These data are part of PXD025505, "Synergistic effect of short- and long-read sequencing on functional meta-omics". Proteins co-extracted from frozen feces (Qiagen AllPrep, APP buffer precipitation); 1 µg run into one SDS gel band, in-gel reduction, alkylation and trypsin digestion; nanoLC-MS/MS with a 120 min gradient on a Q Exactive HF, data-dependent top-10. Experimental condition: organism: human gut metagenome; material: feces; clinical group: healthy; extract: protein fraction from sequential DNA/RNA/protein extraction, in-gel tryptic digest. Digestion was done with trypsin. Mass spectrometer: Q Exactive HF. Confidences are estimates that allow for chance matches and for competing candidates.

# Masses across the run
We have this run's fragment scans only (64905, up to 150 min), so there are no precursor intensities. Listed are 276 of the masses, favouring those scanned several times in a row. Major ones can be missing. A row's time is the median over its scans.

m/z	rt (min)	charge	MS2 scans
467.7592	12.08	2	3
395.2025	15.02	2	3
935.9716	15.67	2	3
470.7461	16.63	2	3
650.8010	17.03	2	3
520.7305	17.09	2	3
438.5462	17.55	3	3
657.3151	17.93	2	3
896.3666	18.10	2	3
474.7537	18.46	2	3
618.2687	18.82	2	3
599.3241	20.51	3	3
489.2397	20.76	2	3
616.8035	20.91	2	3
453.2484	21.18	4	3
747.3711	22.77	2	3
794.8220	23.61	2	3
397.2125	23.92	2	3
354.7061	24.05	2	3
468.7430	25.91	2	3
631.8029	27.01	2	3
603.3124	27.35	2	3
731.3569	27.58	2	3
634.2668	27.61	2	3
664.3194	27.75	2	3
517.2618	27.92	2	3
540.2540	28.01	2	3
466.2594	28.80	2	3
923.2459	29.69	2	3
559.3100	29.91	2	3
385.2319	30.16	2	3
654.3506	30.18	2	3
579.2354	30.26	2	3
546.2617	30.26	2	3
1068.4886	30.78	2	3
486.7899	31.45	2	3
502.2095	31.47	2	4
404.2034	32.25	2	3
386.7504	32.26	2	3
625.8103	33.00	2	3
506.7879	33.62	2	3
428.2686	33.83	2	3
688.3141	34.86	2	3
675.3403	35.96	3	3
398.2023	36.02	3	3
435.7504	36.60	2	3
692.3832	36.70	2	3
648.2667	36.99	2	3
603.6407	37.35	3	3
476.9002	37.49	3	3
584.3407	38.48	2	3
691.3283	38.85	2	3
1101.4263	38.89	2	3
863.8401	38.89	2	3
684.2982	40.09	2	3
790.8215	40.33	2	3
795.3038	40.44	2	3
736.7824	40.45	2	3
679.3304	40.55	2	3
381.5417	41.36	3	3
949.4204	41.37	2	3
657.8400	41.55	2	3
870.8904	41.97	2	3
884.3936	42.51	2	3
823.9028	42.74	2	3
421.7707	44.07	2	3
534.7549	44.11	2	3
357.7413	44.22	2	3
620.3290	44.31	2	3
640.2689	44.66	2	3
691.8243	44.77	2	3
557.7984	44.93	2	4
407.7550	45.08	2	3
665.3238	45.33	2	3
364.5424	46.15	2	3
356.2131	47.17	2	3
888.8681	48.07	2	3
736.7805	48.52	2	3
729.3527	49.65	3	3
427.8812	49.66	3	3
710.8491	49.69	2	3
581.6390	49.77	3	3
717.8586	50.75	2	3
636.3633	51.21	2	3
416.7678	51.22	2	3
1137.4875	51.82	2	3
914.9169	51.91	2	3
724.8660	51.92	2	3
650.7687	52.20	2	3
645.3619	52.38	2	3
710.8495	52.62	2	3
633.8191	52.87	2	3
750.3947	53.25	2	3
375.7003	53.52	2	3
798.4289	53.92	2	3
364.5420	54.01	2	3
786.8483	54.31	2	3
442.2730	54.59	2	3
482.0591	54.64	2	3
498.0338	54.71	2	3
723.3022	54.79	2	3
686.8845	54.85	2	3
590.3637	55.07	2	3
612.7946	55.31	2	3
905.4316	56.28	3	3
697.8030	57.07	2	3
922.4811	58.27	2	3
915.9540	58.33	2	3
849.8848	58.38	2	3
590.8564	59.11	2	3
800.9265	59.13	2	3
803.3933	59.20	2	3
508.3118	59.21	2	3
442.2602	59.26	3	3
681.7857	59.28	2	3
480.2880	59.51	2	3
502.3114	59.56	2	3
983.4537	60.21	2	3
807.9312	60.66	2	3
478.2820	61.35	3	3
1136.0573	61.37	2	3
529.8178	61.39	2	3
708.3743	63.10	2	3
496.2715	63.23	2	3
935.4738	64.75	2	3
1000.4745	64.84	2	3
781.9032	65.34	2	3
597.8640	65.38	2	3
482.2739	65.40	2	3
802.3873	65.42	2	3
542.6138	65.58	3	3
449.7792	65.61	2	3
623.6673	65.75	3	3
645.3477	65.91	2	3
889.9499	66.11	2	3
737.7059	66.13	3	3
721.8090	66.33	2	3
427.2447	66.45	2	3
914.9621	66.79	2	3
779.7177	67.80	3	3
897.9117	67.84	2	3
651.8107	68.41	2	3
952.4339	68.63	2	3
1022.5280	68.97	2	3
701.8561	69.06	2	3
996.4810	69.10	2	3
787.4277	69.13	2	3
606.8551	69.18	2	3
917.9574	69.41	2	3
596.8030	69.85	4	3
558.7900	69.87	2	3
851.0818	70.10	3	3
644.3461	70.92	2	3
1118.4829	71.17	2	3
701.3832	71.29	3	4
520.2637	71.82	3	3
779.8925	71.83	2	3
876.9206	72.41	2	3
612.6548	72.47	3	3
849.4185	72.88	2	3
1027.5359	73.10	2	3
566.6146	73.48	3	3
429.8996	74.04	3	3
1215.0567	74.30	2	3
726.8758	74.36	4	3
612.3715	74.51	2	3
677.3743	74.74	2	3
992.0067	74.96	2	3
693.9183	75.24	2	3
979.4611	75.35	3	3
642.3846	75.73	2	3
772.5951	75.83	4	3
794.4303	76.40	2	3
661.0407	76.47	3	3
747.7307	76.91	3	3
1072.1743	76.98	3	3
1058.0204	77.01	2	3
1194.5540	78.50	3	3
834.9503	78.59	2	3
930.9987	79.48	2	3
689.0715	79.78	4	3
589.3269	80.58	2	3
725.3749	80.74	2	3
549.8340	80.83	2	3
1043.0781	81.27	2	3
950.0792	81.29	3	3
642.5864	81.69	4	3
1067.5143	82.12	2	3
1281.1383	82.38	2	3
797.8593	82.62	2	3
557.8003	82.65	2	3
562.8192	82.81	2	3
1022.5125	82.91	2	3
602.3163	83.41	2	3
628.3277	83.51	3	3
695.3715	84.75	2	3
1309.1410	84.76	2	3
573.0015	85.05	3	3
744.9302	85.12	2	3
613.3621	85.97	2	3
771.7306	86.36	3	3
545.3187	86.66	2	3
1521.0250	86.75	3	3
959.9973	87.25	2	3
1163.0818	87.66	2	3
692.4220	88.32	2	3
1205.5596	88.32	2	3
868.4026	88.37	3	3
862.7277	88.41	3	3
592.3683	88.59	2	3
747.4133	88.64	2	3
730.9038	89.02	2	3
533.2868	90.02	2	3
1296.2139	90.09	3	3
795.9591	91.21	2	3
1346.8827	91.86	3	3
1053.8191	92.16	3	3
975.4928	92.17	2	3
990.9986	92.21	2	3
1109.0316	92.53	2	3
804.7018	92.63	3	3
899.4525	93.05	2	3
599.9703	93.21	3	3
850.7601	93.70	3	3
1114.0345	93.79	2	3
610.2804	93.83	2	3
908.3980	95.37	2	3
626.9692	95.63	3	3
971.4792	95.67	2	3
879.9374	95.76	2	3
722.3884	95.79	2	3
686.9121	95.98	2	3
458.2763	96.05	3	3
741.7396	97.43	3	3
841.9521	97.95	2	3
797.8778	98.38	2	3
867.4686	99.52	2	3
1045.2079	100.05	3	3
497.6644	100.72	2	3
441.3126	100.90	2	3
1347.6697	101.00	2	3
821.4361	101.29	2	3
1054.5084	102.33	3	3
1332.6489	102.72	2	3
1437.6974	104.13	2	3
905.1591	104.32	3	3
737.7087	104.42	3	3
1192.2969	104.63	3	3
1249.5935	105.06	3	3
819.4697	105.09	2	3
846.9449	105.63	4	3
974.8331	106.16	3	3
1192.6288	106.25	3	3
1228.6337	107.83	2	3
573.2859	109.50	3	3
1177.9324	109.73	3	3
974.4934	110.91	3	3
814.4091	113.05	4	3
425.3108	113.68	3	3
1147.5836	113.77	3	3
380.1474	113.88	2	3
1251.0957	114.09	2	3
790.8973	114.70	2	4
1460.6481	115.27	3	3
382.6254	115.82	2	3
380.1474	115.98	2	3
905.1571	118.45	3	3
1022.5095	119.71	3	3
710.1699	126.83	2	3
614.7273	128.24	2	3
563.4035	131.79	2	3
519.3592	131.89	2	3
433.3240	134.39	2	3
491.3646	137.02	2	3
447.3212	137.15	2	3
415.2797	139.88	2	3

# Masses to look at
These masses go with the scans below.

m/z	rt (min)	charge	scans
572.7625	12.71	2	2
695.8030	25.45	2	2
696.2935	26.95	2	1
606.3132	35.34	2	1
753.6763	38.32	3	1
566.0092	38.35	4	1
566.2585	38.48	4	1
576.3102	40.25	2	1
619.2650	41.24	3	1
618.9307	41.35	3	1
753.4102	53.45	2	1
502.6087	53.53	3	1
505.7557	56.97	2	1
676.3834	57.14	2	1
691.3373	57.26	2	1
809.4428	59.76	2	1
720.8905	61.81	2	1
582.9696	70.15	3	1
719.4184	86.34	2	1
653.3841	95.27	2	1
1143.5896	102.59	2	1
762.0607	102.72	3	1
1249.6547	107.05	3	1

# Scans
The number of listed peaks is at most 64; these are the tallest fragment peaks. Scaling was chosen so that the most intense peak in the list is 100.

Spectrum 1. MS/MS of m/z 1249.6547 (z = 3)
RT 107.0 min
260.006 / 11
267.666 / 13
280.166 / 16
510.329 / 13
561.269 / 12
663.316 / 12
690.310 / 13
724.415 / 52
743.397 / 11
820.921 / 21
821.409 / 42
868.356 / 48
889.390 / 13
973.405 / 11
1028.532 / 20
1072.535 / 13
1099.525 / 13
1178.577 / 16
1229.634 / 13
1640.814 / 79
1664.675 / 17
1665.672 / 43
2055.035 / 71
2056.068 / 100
Fragment matches: -
Hits: no confident match

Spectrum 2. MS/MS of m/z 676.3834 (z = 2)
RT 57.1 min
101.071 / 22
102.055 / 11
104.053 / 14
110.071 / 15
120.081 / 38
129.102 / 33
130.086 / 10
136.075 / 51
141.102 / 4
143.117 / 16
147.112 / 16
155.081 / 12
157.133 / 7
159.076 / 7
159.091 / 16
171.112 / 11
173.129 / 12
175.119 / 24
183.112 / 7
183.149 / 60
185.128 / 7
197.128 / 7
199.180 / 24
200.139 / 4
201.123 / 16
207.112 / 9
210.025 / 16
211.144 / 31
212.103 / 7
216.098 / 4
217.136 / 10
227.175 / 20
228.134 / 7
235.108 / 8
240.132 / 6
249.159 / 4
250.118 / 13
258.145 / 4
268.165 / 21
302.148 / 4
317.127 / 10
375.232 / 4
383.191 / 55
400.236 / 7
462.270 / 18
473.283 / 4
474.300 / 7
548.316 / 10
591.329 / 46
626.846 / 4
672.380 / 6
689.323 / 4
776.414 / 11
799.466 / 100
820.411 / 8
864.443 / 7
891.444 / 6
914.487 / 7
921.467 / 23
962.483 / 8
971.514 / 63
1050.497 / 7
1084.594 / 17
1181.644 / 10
Fragment matches:
| m/z | ion |
|---|---|
| 102.055 | imm(E) |
| 143.117 | a2 |
| 171.112 | b2 |
| 175.119 | y1 |
| 268.165 | b3 |
| 375.232 | y3 |
| 383.191 | int PLGD |
| 400.236 | y7^2 |
| 474.300 | y4 |
| 591.329 | y11^2 |
| 626.846 | y12^2 |
| 799.466 | y7 |
| 914.487 | y8 |
| 971.514 | y9 |
| 1084.594 | y10 |
| 1181.644 | y11 |
Hits:
#1 VAPLGDPVEVTVR [99%]

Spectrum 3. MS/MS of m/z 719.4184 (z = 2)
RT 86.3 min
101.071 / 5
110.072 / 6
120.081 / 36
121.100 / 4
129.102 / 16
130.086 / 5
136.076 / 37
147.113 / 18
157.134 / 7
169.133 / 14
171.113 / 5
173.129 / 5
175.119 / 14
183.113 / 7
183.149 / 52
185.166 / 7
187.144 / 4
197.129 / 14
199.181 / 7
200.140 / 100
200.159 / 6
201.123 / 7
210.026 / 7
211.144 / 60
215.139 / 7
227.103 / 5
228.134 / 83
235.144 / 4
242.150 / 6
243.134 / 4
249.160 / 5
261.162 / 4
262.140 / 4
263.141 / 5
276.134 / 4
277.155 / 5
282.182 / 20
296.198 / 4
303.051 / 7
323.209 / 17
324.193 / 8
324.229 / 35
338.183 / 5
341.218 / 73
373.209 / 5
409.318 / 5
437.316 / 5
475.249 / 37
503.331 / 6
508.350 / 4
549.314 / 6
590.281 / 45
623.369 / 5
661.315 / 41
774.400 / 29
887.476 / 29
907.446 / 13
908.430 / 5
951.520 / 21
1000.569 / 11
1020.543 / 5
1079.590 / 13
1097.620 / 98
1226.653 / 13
Fragment matches:
| m/z | ion |
|---|---|
| 129.102 | y1-18 |
| 130.086 | y1-17 |
| 147.113 | y1 |
| 183.149 | int LP-28 |
| 200.140 | a2 |
| 211.144 | int LP |
| 228.134 | b2 |
| 262.140 | y2 |
| 323.209 | b3-18 |
| 324.193 | b3-17 |
| 324.229 | int LLP |
| 341.218 | b3 |
| 475.249 | y5 |
| 508.350 | int PLIIA |
| 549.314 | y11^2 |
| 590.281 | y6 |
| 661.315 | y7 |
| 774.400 | y8 |
| 887.476 | y9 |
| 1000.569 | y10 |
| 1097.620 | y11 |
Hits:
#1 NLLPLIIAN[Deamidated]GGVDK [99%]

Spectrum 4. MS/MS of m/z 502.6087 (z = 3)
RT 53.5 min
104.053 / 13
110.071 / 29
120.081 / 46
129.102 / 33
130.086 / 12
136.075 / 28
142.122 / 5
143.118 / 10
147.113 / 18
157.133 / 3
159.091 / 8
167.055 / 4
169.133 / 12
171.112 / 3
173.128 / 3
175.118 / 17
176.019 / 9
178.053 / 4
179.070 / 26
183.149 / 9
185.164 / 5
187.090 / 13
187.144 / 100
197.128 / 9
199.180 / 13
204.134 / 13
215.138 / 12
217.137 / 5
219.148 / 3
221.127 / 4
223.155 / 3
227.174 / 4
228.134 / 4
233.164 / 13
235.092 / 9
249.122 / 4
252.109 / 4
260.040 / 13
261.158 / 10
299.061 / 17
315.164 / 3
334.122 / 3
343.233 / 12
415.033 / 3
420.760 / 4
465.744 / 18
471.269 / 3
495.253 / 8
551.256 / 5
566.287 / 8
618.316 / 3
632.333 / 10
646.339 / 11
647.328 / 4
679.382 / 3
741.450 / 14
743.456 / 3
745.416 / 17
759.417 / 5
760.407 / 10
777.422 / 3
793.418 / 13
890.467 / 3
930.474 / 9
Fragment matches:
| m/z | ion |
|---|---|
| 110.071 | imm(H) |
| 120.081 | imm(F) |
| 129.102 | y1-18 |
| 130.086 | y1-17 |
| 136.075 | imm(Y) |
| 147.113 | y1 |
| 187.144 | a2 |
| 197.128 | b2-18 |
| 204.134 | y2 |
| 215.138 | b2 |
| 221.127 | int FT-28 |
| 228.134 | int NI |
| 233.164 | int IF-28 |
| 249.122 | int FT |
| 252.109 | int HN |
| 261.158 | int IF |
| 315.164 | y3-17 |
| 465.744 | y8^2 |
| 495.253 | y4 |
| 566.287 | y5 |
| 646.339 | y11^2 |
| 679.382 | y6 |
| 793.418 | y7 |
| 930.474 | y8 |
Hits:
#1 TIFTIHNIAYQGK [99%]

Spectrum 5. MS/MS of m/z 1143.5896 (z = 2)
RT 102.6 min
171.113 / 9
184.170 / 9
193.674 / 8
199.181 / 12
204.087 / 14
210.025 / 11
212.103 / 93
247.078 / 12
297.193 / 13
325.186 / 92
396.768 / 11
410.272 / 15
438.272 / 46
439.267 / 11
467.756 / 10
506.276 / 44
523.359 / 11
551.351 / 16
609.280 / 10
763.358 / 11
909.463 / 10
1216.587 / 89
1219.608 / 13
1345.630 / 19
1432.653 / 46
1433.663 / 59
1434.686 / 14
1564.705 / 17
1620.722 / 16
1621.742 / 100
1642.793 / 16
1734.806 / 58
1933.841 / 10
Fragment matches:
| m/z | ion |
|---|---|
| 199.181 | a2 |
| 325.186 | int LPN |
| 410.272 | a4 |
| 438.272 | b4 |
| 506.276 | y4 |
| 523.359 | a5 |
| 551.351 | b5 |
| 1216.587 | y11 |
| 1345.630 | y12 |
| 1432.653 | y13 |
| 1433.663 | y13 M+1 |
| 1620.722 | y15 |
Hits:
#1 ILPNILGMSEPLENAADMVTR via the M+2 peak [90%]

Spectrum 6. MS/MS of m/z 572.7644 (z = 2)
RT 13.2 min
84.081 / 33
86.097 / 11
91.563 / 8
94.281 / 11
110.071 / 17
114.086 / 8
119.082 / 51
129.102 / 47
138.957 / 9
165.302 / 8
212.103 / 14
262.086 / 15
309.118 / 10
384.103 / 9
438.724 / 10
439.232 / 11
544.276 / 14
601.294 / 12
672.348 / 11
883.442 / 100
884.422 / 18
Fragment matches:
| m/z | ion |
|---|---|
| 262.086 | b2 |
| 544.276 | y6 |
| 601.294 | y7 |
| 672.348 | y8 |
| 883.442 | y10 |
Hits:
#1 TC[Carbamidomethyl]PNAGPAGGSR [85%]

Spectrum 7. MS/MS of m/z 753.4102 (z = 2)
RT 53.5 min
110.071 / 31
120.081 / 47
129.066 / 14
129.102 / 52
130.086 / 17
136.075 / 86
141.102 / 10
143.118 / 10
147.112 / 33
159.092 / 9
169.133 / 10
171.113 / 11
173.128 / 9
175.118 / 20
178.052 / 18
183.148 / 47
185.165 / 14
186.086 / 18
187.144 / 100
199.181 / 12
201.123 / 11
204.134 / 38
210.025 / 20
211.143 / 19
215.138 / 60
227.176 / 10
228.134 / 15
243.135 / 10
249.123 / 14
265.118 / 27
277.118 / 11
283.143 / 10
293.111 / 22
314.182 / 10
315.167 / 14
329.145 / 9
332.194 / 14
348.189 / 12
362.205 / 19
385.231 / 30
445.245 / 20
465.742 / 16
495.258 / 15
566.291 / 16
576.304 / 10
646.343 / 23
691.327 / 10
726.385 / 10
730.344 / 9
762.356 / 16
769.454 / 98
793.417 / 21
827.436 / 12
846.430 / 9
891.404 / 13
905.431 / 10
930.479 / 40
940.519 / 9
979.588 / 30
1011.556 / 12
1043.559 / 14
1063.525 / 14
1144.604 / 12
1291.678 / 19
Same neutral mass as scan 4, at another charge and at about the same time. The peaks in common include that scan's y1, y2, y4, y5, y7, y8, y8^2 and y11^2.
Fragment matches:
| m/z | ion |
|---|---|
| 110.071 | imm(H) |
| 120.081 | imm(F) |
| 129.102 | y1-18 |
| 130.086 | y1-17 |
| 136.075 | imm(Y) |
| 147.112 | y1 |
| 186.086 | int QG |
| 187.144 | a2 |
| 204.134 | y2 |
| 215.138 | b2 |
| 228.134 | int NI |
| 249.123 | int FT |
| 314.182 | y3-18 |
| 315.167 | y3-17 |
| 332.194 | y3 |
| 348.189 | int IAY |
| 362.205 | b3 |
| 445.245 | b4-18 |
| 465.742 | y8^2 |
| 495.258 | y4 |
| 566.291 | y5 |
| 646.343 | y11^2 |
| 793.417 | y7 |
| 827.436 | b7 |
| 930.479 | y8 |
| 940.519 | b8 |
| 1011.556 | b9 |
| 1043.559 | y9 |
| 1144.604 | y10 |
| 1291.678 | y11 |
Hits:
#1 TIFTIHNIAYQGK [99%]

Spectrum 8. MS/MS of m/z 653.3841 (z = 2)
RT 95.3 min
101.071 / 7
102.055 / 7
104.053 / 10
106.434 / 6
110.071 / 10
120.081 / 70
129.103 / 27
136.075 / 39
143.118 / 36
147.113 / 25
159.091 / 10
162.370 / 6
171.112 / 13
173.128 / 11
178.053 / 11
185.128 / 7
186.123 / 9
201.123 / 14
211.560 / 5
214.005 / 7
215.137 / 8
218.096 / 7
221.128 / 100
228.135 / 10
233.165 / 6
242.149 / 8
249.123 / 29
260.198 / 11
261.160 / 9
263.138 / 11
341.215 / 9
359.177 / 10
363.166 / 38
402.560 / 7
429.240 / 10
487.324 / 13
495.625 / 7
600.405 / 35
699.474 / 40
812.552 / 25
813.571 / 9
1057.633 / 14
Fragment matches:
| m/z | ion |
|---|---|
| 104.053 | imm(M) |
| 120.081 | imm(F) |
| 129.103 | y1-18 |
| 143.118 | int LG-28 |
| 147.113 | y1 |
| 171.112 | int LG |
| 221.128 | a2 |
| 228.135 | int LGG |
| 249.123 | b2 |
| 260.198 | y2 |
| 341.215 | int LGGL |
| 359.177 | int NMI |
| 363.166 | b3 |
| 487.324 | y5 |
| 600.405 | y6 |
| 699.474 | y7 |
| 812.552 | y8 |
| 1057.633 | y10 |
Hits:
#1 TFNMIVLGGLLK [99%]

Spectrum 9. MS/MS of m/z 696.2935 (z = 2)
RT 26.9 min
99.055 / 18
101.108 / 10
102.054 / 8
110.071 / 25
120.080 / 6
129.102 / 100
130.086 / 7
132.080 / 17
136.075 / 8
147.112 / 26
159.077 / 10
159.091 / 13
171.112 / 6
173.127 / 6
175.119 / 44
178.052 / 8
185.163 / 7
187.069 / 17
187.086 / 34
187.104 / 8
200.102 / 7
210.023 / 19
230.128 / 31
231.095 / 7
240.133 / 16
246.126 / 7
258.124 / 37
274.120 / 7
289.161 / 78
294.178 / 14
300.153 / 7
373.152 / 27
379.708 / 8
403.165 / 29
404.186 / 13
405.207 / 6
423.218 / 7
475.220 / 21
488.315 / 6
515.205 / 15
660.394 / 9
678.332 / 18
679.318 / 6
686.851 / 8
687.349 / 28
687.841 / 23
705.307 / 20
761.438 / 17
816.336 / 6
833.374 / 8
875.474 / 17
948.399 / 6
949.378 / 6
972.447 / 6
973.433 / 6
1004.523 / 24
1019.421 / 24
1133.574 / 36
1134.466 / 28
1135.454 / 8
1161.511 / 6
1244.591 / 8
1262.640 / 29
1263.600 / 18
Fragment matches:
| m/z | ion |
|---|---|
| 102.054 | imm(E) |
| 159.091 | imm(W) |
| 175.119 | y1 |
| 230.128 | a2 |
| 258.124 | b2 |
| 289.161 | y2 |
| 373.152 | b3 |
| 404.186 | y3 |
| 475.220 | y4 |
| 705.307 | y6 |
| 816.336 | y7-17 |
| 833.374 | y7 |
| 948.399 | y8 |
| 1019.421 | y9 |
| 1134.466 | y10 |
Hits:
#1 AWDADQTEAN[Deamidated]NR [90%]
#2 AWDADQTEANN[Deamidated]R [10%]
These differ only in where the modification sits.

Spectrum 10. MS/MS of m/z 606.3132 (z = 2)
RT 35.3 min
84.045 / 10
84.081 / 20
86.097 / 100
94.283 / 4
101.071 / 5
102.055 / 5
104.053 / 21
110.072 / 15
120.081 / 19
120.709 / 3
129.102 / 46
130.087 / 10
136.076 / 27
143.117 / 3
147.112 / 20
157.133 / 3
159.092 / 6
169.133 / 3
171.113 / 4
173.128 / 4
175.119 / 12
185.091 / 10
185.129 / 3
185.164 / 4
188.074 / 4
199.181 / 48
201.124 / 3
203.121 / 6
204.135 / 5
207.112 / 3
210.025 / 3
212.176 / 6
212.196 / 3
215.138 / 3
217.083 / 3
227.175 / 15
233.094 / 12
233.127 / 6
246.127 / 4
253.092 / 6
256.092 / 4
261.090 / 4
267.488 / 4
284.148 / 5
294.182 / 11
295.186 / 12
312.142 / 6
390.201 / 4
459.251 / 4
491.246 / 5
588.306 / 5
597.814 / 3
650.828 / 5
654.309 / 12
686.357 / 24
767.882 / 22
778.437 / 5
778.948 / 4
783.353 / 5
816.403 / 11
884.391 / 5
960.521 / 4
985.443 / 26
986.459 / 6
Fragment matches:
| m/z | ion |
|---|---|
| 84.045 | imm(E-18) |
| 84.081 | imm(K-17) |
| 86.097 | imm(L/I) |
| 102.055 | imm(E) |
| 129.102 | y1-18 |
| 130.087 | y1-17 |
| 136.076 | imm(Y) |
| 147.112 | y1 |
| 199.181 | a2 |
| 204.135 | y2 |
| 215.138 | int IT |
| 227.175 | b2 |
| 246.127 | y5^2 |
| 390.201 | y4 |
| 491.246 | y5 |
| 654.309 | y6 |
| 783.353 | y7 |
| 884.391 | y8 |
| 985.443 | y9 |
Hits:
#1 LITTEYTADGK [99%]

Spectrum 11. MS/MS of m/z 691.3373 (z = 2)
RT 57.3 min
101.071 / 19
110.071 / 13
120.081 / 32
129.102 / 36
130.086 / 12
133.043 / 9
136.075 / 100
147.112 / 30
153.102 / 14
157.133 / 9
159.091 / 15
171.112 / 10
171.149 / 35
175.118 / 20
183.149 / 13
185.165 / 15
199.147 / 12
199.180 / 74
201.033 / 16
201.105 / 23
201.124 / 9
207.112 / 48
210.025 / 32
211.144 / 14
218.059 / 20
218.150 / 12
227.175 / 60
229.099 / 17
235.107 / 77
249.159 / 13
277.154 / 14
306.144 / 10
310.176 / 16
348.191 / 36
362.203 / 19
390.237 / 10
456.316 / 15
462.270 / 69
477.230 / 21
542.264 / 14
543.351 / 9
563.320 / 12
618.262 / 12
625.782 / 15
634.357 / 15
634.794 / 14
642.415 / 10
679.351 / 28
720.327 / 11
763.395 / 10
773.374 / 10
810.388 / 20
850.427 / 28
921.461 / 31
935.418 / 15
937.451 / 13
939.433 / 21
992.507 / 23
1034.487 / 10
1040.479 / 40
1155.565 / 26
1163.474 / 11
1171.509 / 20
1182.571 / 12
Fragment matches:
| m/z | ion |
|---|---|
| 101.071 | imm(Q) |
| 120.081 | imm(F) |
| 175.118 | y1 |
| 183.149 | a2 |
| 211.144 | b2 |
| 625.782 | y11-18^2 |
| 634.794 | y11^2 |
| 679.351 | y6 |
| 810.388 | y7 |
| 939.433 | y8 |
| 1040.479 | y9 |
| 1171.509 | y10 |
Hits:
#1 IPMTEMSAAQFR [99%]
Apparently also in the isolation window: ILYAASEATPFAK, 2+, precursor 691.37. Ions: y1 147.112, y2 218.150, b2 227.175, b3 390.237, y4 462.270, y5 563.320, y6 634.357, y7 763.395, y8 850.427, y9 921.461, y10 992.507, y11 1155.565

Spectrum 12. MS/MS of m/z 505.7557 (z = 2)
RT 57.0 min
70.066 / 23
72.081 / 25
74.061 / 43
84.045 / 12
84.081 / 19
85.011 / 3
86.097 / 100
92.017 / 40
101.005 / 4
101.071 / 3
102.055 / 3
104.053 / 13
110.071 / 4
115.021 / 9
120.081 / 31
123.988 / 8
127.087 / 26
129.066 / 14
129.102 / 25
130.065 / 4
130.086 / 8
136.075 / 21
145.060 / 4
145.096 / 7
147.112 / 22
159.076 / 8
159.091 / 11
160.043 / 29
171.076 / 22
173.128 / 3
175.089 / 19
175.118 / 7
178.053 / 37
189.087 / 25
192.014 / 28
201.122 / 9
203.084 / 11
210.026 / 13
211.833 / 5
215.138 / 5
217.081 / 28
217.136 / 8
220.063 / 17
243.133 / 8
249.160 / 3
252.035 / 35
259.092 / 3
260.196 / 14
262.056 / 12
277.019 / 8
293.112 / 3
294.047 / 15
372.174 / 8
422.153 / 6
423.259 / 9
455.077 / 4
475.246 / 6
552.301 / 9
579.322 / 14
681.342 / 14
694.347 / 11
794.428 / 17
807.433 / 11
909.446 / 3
Fragment matches:
| m/z | ion |
|---|---|
| 74.061 | a1 |
| 84.045 | imm(E-18) |
| 84.081 | imm(K-17) |
| 86.097 | imm(L/I) |
| 102.055 | imm(E) |
| 129.102 | y1-18 |
| 130.086 | y1-17 |
| 136.075 | imm(Y) |
| 147.112 | y1 |
| 189.087 | a2 |
| 217.081 | b2 |
| 260.196 | y2 |
| 372.174 | int LEE |
| 422.153 | int EEY |
| 423.259 | y3 |
| 552.301 | y4 |
| 681.342 | y5 |
| 794.428 | y6 |
| 909.446 | y7 |
Hits:
#1 TDLEEYLK [99%]

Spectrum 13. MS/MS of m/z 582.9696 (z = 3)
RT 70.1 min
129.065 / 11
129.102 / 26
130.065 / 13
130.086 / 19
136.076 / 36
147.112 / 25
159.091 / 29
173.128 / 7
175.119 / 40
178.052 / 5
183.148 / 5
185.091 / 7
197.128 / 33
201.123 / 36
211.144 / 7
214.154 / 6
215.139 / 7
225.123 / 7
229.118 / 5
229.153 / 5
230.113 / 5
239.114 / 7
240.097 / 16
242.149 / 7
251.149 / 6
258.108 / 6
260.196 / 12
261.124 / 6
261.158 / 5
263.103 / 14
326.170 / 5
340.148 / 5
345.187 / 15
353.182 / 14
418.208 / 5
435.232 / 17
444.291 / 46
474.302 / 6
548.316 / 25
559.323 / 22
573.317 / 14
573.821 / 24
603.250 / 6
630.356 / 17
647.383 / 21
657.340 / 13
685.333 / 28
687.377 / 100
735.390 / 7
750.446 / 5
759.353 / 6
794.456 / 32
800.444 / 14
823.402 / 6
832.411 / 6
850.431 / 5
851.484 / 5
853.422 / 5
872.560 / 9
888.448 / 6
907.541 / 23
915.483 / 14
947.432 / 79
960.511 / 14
Fragment matches:
| m/z | ion |
|---|---|
| 159.091 | imm(W) |
| 175.119 | y1 |
| 242.149 | int IGA |
| 345.187 | b3 |
| 444.291 | y4 |
| 559.323 | y5 |
| 630.356 | y6 |
| 685.333 | b6 |
| 687.377 | y7 |
| 832.411 | b7 |
| 915.483 | y9 |
| 947.432 | b8 |
Hits:
#1 STRPGWFDIGADGVIR [99%]

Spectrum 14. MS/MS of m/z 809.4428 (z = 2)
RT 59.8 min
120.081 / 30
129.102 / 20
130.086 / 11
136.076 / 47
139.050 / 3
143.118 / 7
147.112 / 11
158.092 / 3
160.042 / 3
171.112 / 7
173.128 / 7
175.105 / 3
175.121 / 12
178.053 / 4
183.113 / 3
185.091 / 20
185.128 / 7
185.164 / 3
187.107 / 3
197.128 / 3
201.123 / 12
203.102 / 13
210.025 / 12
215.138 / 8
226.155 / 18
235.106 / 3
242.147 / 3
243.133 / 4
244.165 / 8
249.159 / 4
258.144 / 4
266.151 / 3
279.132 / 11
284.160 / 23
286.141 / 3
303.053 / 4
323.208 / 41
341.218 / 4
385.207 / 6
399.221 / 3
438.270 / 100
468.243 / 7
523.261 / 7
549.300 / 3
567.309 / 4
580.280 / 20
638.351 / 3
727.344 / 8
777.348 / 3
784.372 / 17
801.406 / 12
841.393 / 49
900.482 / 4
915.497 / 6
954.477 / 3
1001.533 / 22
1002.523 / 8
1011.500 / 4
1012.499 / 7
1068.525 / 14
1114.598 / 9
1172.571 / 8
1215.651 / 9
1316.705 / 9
Fragment matches: -
Hits: no confident match

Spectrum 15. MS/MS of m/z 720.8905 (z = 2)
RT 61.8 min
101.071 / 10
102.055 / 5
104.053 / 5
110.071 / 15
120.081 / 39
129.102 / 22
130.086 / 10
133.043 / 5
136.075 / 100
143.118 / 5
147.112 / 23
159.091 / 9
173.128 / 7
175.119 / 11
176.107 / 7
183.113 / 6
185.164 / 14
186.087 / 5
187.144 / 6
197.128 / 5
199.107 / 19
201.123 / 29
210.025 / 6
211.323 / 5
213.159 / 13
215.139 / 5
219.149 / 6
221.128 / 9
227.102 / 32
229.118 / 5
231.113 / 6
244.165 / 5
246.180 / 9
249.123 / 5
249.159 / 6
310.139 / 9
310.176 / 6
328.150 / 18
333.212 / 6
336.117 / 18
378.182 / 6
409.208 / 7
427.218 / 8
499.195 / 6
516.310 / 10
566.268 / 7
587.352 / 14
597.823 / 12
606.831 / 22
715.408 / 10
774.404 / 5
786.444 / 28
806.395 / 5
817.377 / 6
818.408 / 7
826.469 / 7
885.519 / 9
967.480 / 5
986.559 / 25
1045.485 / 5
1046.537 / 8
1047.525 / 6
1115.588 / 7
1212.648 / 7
Fragment matches:
| m/z | ion |
|---|---|
| 101.071 | imm(Q) |
| 102.055 | imm(E) |
| 129.102 | y1-18 |
| 130.086 | y1-17 |
| 147.112 | y1 |
| 201.123 | a2 |
| 229.118 | b2 |
| 246.180 | y2 |
| 310.139 | int PET-18 |
| 328.150 | int PET |
| 427.218 | int PETV |
| 516.310 | y6 |
| 587.352 | y7 |
| 597.823 | y13-18^2 |
| 606.831 | y13^2 |
| 715.408 | y8 |
| 786.444 | y9 |
| 885.519 | y10 |
| 986.559 | y11 |
| 1212.648 | y13 |
Hits:
#1 DIPETVAQAGAAAVK [99%]

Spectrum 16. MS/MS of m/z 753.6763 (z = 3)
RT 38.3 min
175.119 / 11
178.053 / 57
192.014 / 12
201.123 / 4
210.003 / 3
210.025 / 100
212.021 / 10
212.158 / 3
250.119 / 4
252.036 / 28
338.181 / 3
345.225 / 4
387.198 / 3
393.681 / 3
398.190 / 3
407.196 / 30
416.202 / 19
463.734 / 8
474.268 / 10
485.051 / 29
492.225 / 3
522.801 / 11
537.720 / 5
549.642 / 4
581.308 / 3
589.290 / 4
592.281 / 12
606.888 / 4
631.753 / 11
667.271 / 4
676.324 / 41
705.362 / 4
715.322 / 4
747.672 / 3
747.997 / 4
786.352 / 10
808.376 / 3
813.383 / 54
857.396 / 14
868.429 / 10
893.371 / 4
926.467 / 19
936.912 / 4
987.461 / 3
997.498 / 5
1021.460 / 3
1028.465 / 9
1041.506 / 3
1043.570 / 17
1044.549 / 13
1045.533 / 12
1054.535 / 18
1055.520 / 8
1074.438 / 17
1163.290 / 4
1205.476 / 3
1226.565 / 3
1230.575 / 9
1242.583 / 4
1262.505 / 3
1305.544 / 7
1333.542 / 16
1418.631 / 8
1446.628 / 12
Fragment matches:
| m/z | ion |
|---|---|
| 175.119 | y1 |
| 338.181 | int IHS |
| 345.225 | y3 |
| 387.198 | b3 |
| 393.681 | b7^2 |
| 398.190 | y7-18^2 |
| 407.196 | y7^2 |
| 463.734 | y8^2 |
| 474.268 | y4 |
| 537.720 | b10^2 |
| 589.290 | y5 |
| 631.753 | b12^2 |
| 667.271 | b13^2 |
| 676.324 | y6 |
| 715.322 | b6 |
| 747.672 | prec-18^3 |
| 747.997 | prec-17^3 |
| 786.352 | b7 |
| 808.376 | y16^2 |
| 813.383 | y7 |
| 857.396 | b8 |
| 893.371 | b17^2 |
| 926.467 | y8 |
| 936.912 | y18^2 |
| 997.498 | y9 |
| 1054.535 | y10 |
| 1074.438 | b10 |
| 1205.476 | b11 |
| 1242.583 | y12 |
| 1262.505 | b12 |
| 1305.544 | a13 |
| 1333.542 | b13 |
| 1418.631 | a14 |
| 1446.628 | b14 |
Hits:
#1 TERPC[Carbamidomethyl]AAAC[Carbamidomethyl]GMGAIHSDELGR [99%]

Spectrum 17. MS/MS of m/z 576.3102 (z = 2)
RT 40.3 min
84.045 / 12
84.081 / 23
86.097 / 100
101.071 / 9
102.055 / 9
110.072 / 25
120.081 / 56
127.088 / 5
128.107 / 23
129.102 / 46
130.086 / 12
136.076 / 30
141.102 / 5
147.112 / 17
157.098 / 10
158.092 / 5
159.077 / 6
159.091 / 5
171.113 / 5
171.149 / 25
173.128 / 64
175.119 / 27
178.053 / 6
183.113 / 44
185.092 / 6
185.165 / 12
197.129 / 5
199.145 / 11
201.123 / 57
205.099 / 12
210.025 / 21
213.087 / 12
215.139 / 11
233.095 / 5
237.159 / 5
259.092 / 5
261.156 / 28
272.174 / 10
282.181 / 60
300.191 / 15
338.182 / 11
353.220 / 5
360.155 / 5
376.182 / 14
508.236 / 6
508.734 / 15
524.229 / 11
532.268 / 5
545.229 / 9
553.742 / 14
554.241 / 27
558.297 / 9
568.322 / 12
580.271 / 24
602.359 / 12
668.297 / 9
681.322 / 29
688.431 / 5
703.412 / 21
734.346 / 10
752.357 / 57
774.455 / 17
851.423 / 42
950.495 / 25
Fragment matches:
| m/z | ion |
|---|---|
| 84.081 | imm(K-17) |
| 120.081 | imm(F) |
| 129.102 | y1-18 |
| 130.086 | y1-17 |
| 147.112 | y1 |
| 159.077 | int TG |
| 171.113 | int VA |
| 171.149 | int VV-28 |
| 173.128 | a2 |
| 183.113 | b2-18 |
| 199.145 | int VV |
| 201.123 | b2 |
| 261.156 | y2 |
| 282.181 | b3-18 |
| 300.191 | b3 |
| 376.182 | y3 |
| 580.271 | y5 |
| 681.322 | y6 |
| 734.346 | y7-18 |
| 752.357 | y7 |
| 851.423 | y8 |
| 950.495 | y9 |
Hits:
#1 VTVVATGFDNK via the M+1 peak [99%]

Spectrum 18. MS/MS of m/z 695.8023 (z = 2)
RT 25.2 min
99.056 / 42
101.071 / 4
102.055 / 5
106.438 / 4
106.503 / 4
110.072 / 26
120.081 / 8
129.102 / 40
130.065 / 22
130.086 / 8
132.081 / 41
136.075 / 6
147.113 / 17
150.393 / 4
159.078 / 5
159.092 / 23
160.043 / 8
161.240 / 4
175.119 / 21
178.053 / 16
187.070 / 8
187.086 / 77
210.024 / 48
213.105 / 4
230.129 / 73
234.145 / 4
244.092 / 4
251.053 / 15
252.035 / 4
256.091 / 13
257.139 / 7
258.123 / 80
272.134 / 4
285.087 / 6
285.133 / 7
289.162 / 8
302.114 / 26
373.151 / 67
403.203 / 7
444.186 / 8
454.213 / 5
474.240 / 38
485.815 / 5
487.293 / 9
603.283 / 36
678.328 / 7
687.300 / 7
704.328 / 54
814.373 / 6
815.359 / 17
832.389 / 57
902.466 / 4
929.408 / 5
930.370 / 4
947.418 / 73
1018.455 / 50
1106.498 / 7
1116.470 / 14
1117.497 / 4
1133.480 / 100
Compared with scan 9, the neutral mass is about 0.98 Da lighter. Recurring here: scan 9's b2, b3, y1 and y2. Moved by the same mass: scan 9's y3 to 403.203, y4 to 474.240, y6 to 704.328, y7 to 832.389, y8 to 947.418.
Fragment matches:
| m/z | ion |
|---|---|
| 101.071 | imm(Q) |
| 102.055 | imm(E) |
| 159.078 | int DA-28 |
| 159.092 | imm(W) |
| 175.119 | y1 |
| 187.070 | int DA |
| 230.129 | a2 |
| 244.092 | int DQ |
| 258.123 | b2 |
| 272.134 | y2-17 |
| 289.162 | y2 |
| 302.114 | int WD |
| 373.151 | b3 |
| 403.203 | y3 |
| 444.186 | b4 |
| 474.240 | y4 |
| 603.283 | y5 |
| 704.328 | y6 |
| 814.373 | y7-18 |
| 815.359 | y7-17 |
| 832.389 | y7 |
| 929.408 | y8-18 |
| 947.418 | y8 |
| 1018.455 | y9 |
| 1133.480 | y10 |
Hits:
#1 AWDADQTEANNR [99%]

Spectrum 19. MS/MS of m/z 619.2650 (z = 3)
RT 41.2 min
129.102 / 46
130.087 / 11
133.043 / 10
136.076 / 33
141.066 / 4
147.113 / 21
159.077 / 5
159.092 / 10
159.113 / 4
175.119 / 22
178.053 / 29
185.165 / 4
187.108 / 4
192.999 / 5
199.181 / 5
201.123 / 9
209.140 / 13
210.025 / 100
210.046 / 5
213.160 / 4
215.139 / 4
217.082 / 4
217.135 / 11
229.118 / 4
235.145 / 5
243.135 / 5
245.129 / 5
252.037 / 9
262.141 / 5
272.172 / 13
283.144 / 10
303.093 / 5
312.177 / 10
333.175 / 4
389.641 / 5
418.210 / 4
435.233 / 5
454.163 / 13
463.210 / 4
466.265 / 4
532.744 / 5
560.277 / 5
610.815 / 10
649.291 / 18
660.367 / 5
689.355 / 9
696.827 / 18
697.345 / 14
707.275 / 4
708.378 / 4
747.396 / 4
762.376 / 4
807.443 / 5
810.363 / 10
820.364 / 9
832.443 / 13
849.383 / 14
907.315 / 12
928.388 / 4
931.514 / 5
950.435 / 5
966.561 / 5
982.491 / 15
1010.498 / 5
Fragment matches:
| m/z | ion |
|---|---|
| 129.102 | y1-18 |
| 130.087 | y1-17 |
| 133.043 | imm(C(cam)) |
| 147.113 | y1 |
| 159.077 | a2 |
| 159.092 | imm(W) |
| 262.141 | y2 |
| 333.175 | y3 |
| 389.641 | b7^2 |
| 454.163 | b8^2 |
| 689.355 | y6 |
| 849.383 | y7 |
| 907.315 | b8 |
Hits:
#1 ADHSHDDEVC[Carbamidomethyl]GWIADK via the M+1 peak [90%]

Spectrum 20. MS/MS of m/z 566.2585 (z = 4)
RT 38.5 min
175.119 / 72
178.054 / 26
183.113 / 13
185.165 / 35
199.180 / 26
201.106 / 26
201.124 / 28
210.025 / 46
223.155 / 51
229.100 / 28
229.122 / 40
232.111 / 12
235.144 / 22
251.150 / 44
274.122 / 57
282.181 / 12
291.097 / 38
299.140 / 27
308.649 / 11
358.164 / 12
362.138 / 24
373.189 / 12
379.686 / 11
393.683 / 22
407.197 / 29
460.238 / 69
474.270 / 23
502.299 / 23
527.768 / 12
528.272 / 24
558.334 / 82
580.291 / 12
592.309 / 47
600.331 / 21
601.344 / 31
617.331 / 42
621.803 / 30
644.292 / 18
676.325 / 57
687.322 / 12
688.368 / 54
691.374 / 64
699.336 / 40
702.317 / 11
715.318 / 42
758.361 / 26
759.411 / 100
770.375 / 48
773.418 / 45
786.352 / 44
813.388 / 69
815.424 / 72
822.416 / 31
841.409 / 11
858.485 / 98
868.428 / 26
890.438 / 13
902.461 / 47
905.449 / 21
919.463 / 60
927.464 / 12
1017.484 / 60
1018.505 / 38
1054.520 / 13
Fragment matches:
| m/z | ion |
|---|---|
| 175.119 | y1 |
| 229.122 | y4-17^2 |
| 358.164 | b6^2 |
| 373.189 | int MGAI |
| 393.683 | b7^2 |
| 407.197 | y7^2 |
| 474.270 | y4 |
| 527.768 | y10^2 |
| 528.272 | y10^2 M+1 |
| 621.803 | y12^2 |
| 644.292 | b5 |
| 676.325 | y6 |
| 687.322 | a6 |
| 715.318 | b6 |
| 758.361 | a7 |
| 786.352 | b7 |
| 813.388 | y7 |
| 1054.520 | y10 |
Hits:
#1 TERPC[Carbamidomethyl]AAAC[Carbamidomethyl]GMGAIHSDELGR via the M+3 peak [90%]

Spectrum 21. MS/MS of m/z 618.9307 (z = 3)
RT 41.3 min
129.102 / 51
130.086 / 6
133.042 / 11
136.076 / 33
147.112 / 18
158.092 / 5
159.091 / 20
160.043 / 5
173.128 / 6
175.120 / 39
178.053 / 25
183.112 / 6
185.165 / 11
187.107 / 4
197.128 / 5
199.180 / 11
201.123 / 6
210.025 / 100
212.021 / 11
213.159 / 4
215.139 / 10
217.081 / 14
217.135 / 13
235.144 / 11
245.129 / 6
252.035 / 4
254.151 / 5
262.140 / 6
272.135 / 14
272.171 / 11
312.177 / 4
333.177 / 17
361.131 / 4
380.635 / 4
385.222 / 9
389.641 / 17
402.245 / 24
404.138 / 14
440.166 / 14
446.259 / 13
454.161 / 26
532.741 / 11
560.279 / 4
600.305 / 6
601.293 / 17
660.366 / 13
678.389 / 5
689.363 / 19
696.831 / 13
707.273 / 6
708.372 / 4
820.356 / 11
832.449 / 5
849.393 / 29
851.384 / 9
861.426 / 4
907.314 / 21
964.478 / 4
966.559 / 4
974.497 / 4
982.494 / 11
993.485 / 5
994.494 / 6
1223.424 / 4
Fragment matches:
| m/z | ion |
|---|---|
| 129.102 | y1-18 |
| 130.086 | y1-17 |
| 133.042 | imm(C(cam)) |
| 147.112 | y1 |
| 159.091 | imm(W) |
| 262.140 | y2 |
| 333.177 | y3 |
| 380.635 | b7-18^2 |
| 389.641 | b7^2 |
| 404.138 | int C[Carbamidomethyl]GW |
| 446.259 | y4 |
| 454.161 | b8^2 |
| 689.363 | y6 |
| 849.393 | y7 |
| 907.314 | b8 |
| 1223.424 | b11 |
Hits:
#1 ADHSHDDEVC[Carbamidomethyl]GWIADK [99%]

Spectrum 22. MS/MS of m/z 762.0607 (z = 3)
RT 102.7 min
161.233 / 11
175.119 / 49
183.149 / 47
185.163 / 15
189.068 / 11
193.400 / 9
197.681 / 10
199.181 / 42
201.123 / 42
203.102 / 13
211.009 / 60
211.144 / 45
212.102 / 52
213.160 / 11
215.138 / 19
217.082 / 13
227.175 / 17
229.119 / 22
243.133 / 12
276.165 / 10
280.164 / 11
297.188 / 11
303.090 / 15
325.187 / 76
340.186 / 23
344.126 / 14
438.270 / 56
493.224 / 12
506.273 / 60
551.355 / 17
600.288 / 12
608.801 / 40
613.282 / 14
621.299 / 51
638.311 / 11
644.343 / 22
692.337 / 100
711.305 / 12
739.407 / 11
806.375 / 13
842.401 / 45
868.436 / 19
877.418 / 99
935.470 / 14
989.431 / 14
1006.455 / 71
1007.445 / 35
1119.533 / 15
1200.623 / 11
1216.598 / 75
Fragment matches:
| m/z | ion |
|---|---|
| 175.119 | y1 |
| 183.149 | int LP-28 |
| 189.068 | int GM |
| 199.181 | a2 |
| 201.123 | int VT |
| 211.144 | int LP |
| 212.102 | int PN |
| 215.138 | int LE-28 |
| 217.082 | int SE |
| 227.175 | b2 |
| 243.133 | int LE |
| 276.165 | y2 |
| 325.187 | int LPN |
| 340.186 | int EPL |
| 438.270 | b4 |
| 506.273 | y4 |
| 551.355 | b5 |
| 600.288 | y11-17^2 |
| 608.801 | y11^2 |
| 621.299 | y5 |
| 692.337 | y6 |
| 877.418 | y8 |
| 989.431 | y9-17 |
| 1006.455 | y9 |
| 1119.533 | y10 |
| 1216.598 | y11 |
Hits:
#1 ILPNILGMSEPLENAADMVTR [99%]

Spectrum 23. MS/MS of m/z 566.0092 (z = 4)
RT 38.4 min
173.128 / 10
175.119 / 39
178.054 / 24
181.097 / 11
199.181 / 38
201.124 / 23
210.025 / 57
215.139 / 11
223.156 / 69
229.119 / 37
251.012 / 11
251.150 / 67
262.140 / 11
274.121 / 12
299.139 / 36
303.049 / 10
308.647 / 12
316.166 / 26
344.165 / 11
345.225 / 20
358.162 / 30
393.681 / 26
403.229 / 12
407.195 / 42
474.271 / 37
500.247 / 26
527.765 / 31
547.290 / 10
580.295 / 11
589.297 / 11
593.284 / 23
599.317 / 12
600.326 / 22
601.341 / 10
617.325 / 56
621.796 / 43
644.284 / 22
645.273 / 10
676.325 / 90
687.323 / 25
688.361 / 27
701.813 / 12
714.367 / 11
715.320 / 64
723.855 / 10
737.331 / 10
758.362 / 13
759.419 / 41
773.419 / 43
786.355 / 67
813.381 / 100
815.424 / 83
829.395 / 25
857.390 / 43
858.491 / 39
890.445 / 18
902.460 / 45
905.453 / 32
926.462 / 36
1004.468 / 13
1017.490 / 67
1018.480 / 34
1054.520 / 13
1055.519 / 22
Fragment matches:
| m/z | ion |
|---|---|
| 175.119 | y1 |
| 345.225 | y3 |
| 358.162 | b6^2 |
| 393.681 | b7^2 |
| 407.195 | y7^2 |
| 474.271 | y4 |
| 527.765 | y10^2 |
| 589.297 | y5 |
| 593.284 | y11^2 |
| 621.796 | y12^2 |
| 644.284 | b5 |
| 676.325 | y6 |
| 687.323 | a6 |
| 701.813 | y13^2 |
| 715.320 | b6 |
| 737.331 | y14^2 |
| 758.362 | a7 |
| 786.355 | b7 |
| 813.381 | y7 |
| 829.395 | a8 |
| 857.390 | b8 |
| 926.462 | y8 |
| 1054.520 | y10 |
| 1055.519 | y10 M+1 |
Hits:
#1 TERPC[Carbamidomethyl]AAAC[Carbamidomethyl]GMGAIHSDELGR via the M+2 peak [99%]

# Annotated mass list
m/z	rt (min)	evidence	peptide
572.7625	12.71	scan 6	TC[Carbamidomethyl]PNAGPAGGSR
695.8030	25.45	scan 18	AWDADQTEANNR
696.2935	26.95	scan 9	AWDADQTEAN[Deamidated]NR (site uncertain)
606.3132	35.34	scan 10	LITTEYTADGK
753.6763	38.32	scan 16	TERPC[Carbamidomethyl]AAAC[Carbamidomethyl]GMGAIHSDELGR
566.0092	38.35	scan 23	TERPC[Carbamidomethyl]AAAC[Carbamidomethyl]GMGAIHSDELGR via the M+2 peak
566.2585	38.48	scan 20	TERPC[Carbamidomethyl]AAAC[Carbamidomethyl]GMGAIHSDELGR via the M+3 peak
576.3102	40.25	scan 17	VTVVATGFDNK via the M+1 peak
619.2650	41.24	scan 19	ADHSHDDEVC[Carbamidomethyl]GWIADK via the M+1 peak
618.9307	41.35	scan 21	ADHSHDDEVC[Carbamidomethyl]GWIADK
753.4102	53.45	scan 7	TIFTIHNIAYQGK
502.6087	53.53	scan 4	TIFTIHNIAYQGK
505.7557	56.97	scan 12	TDLEEYLK
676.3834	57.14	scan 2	VAPLGDPVEVTVR
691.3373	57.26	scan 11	IPMTEMSAAQFR
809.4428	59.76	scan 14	unknown
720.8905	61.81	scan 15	DIPETVAQAGAAAVK
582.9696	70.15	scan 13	STRPGWFDIGADGVIR
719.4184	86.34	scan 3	NLLPLIIAN[Deamidated]GGVDK
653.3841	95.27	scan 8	TFNMIVLGGLLK
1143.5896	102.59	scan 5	ILPNILGMSEPLENAADMVTR via the M+2 peak
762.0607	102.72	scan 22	ILPNILGMSEPLENAADMVTR
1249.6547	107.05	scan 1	unknown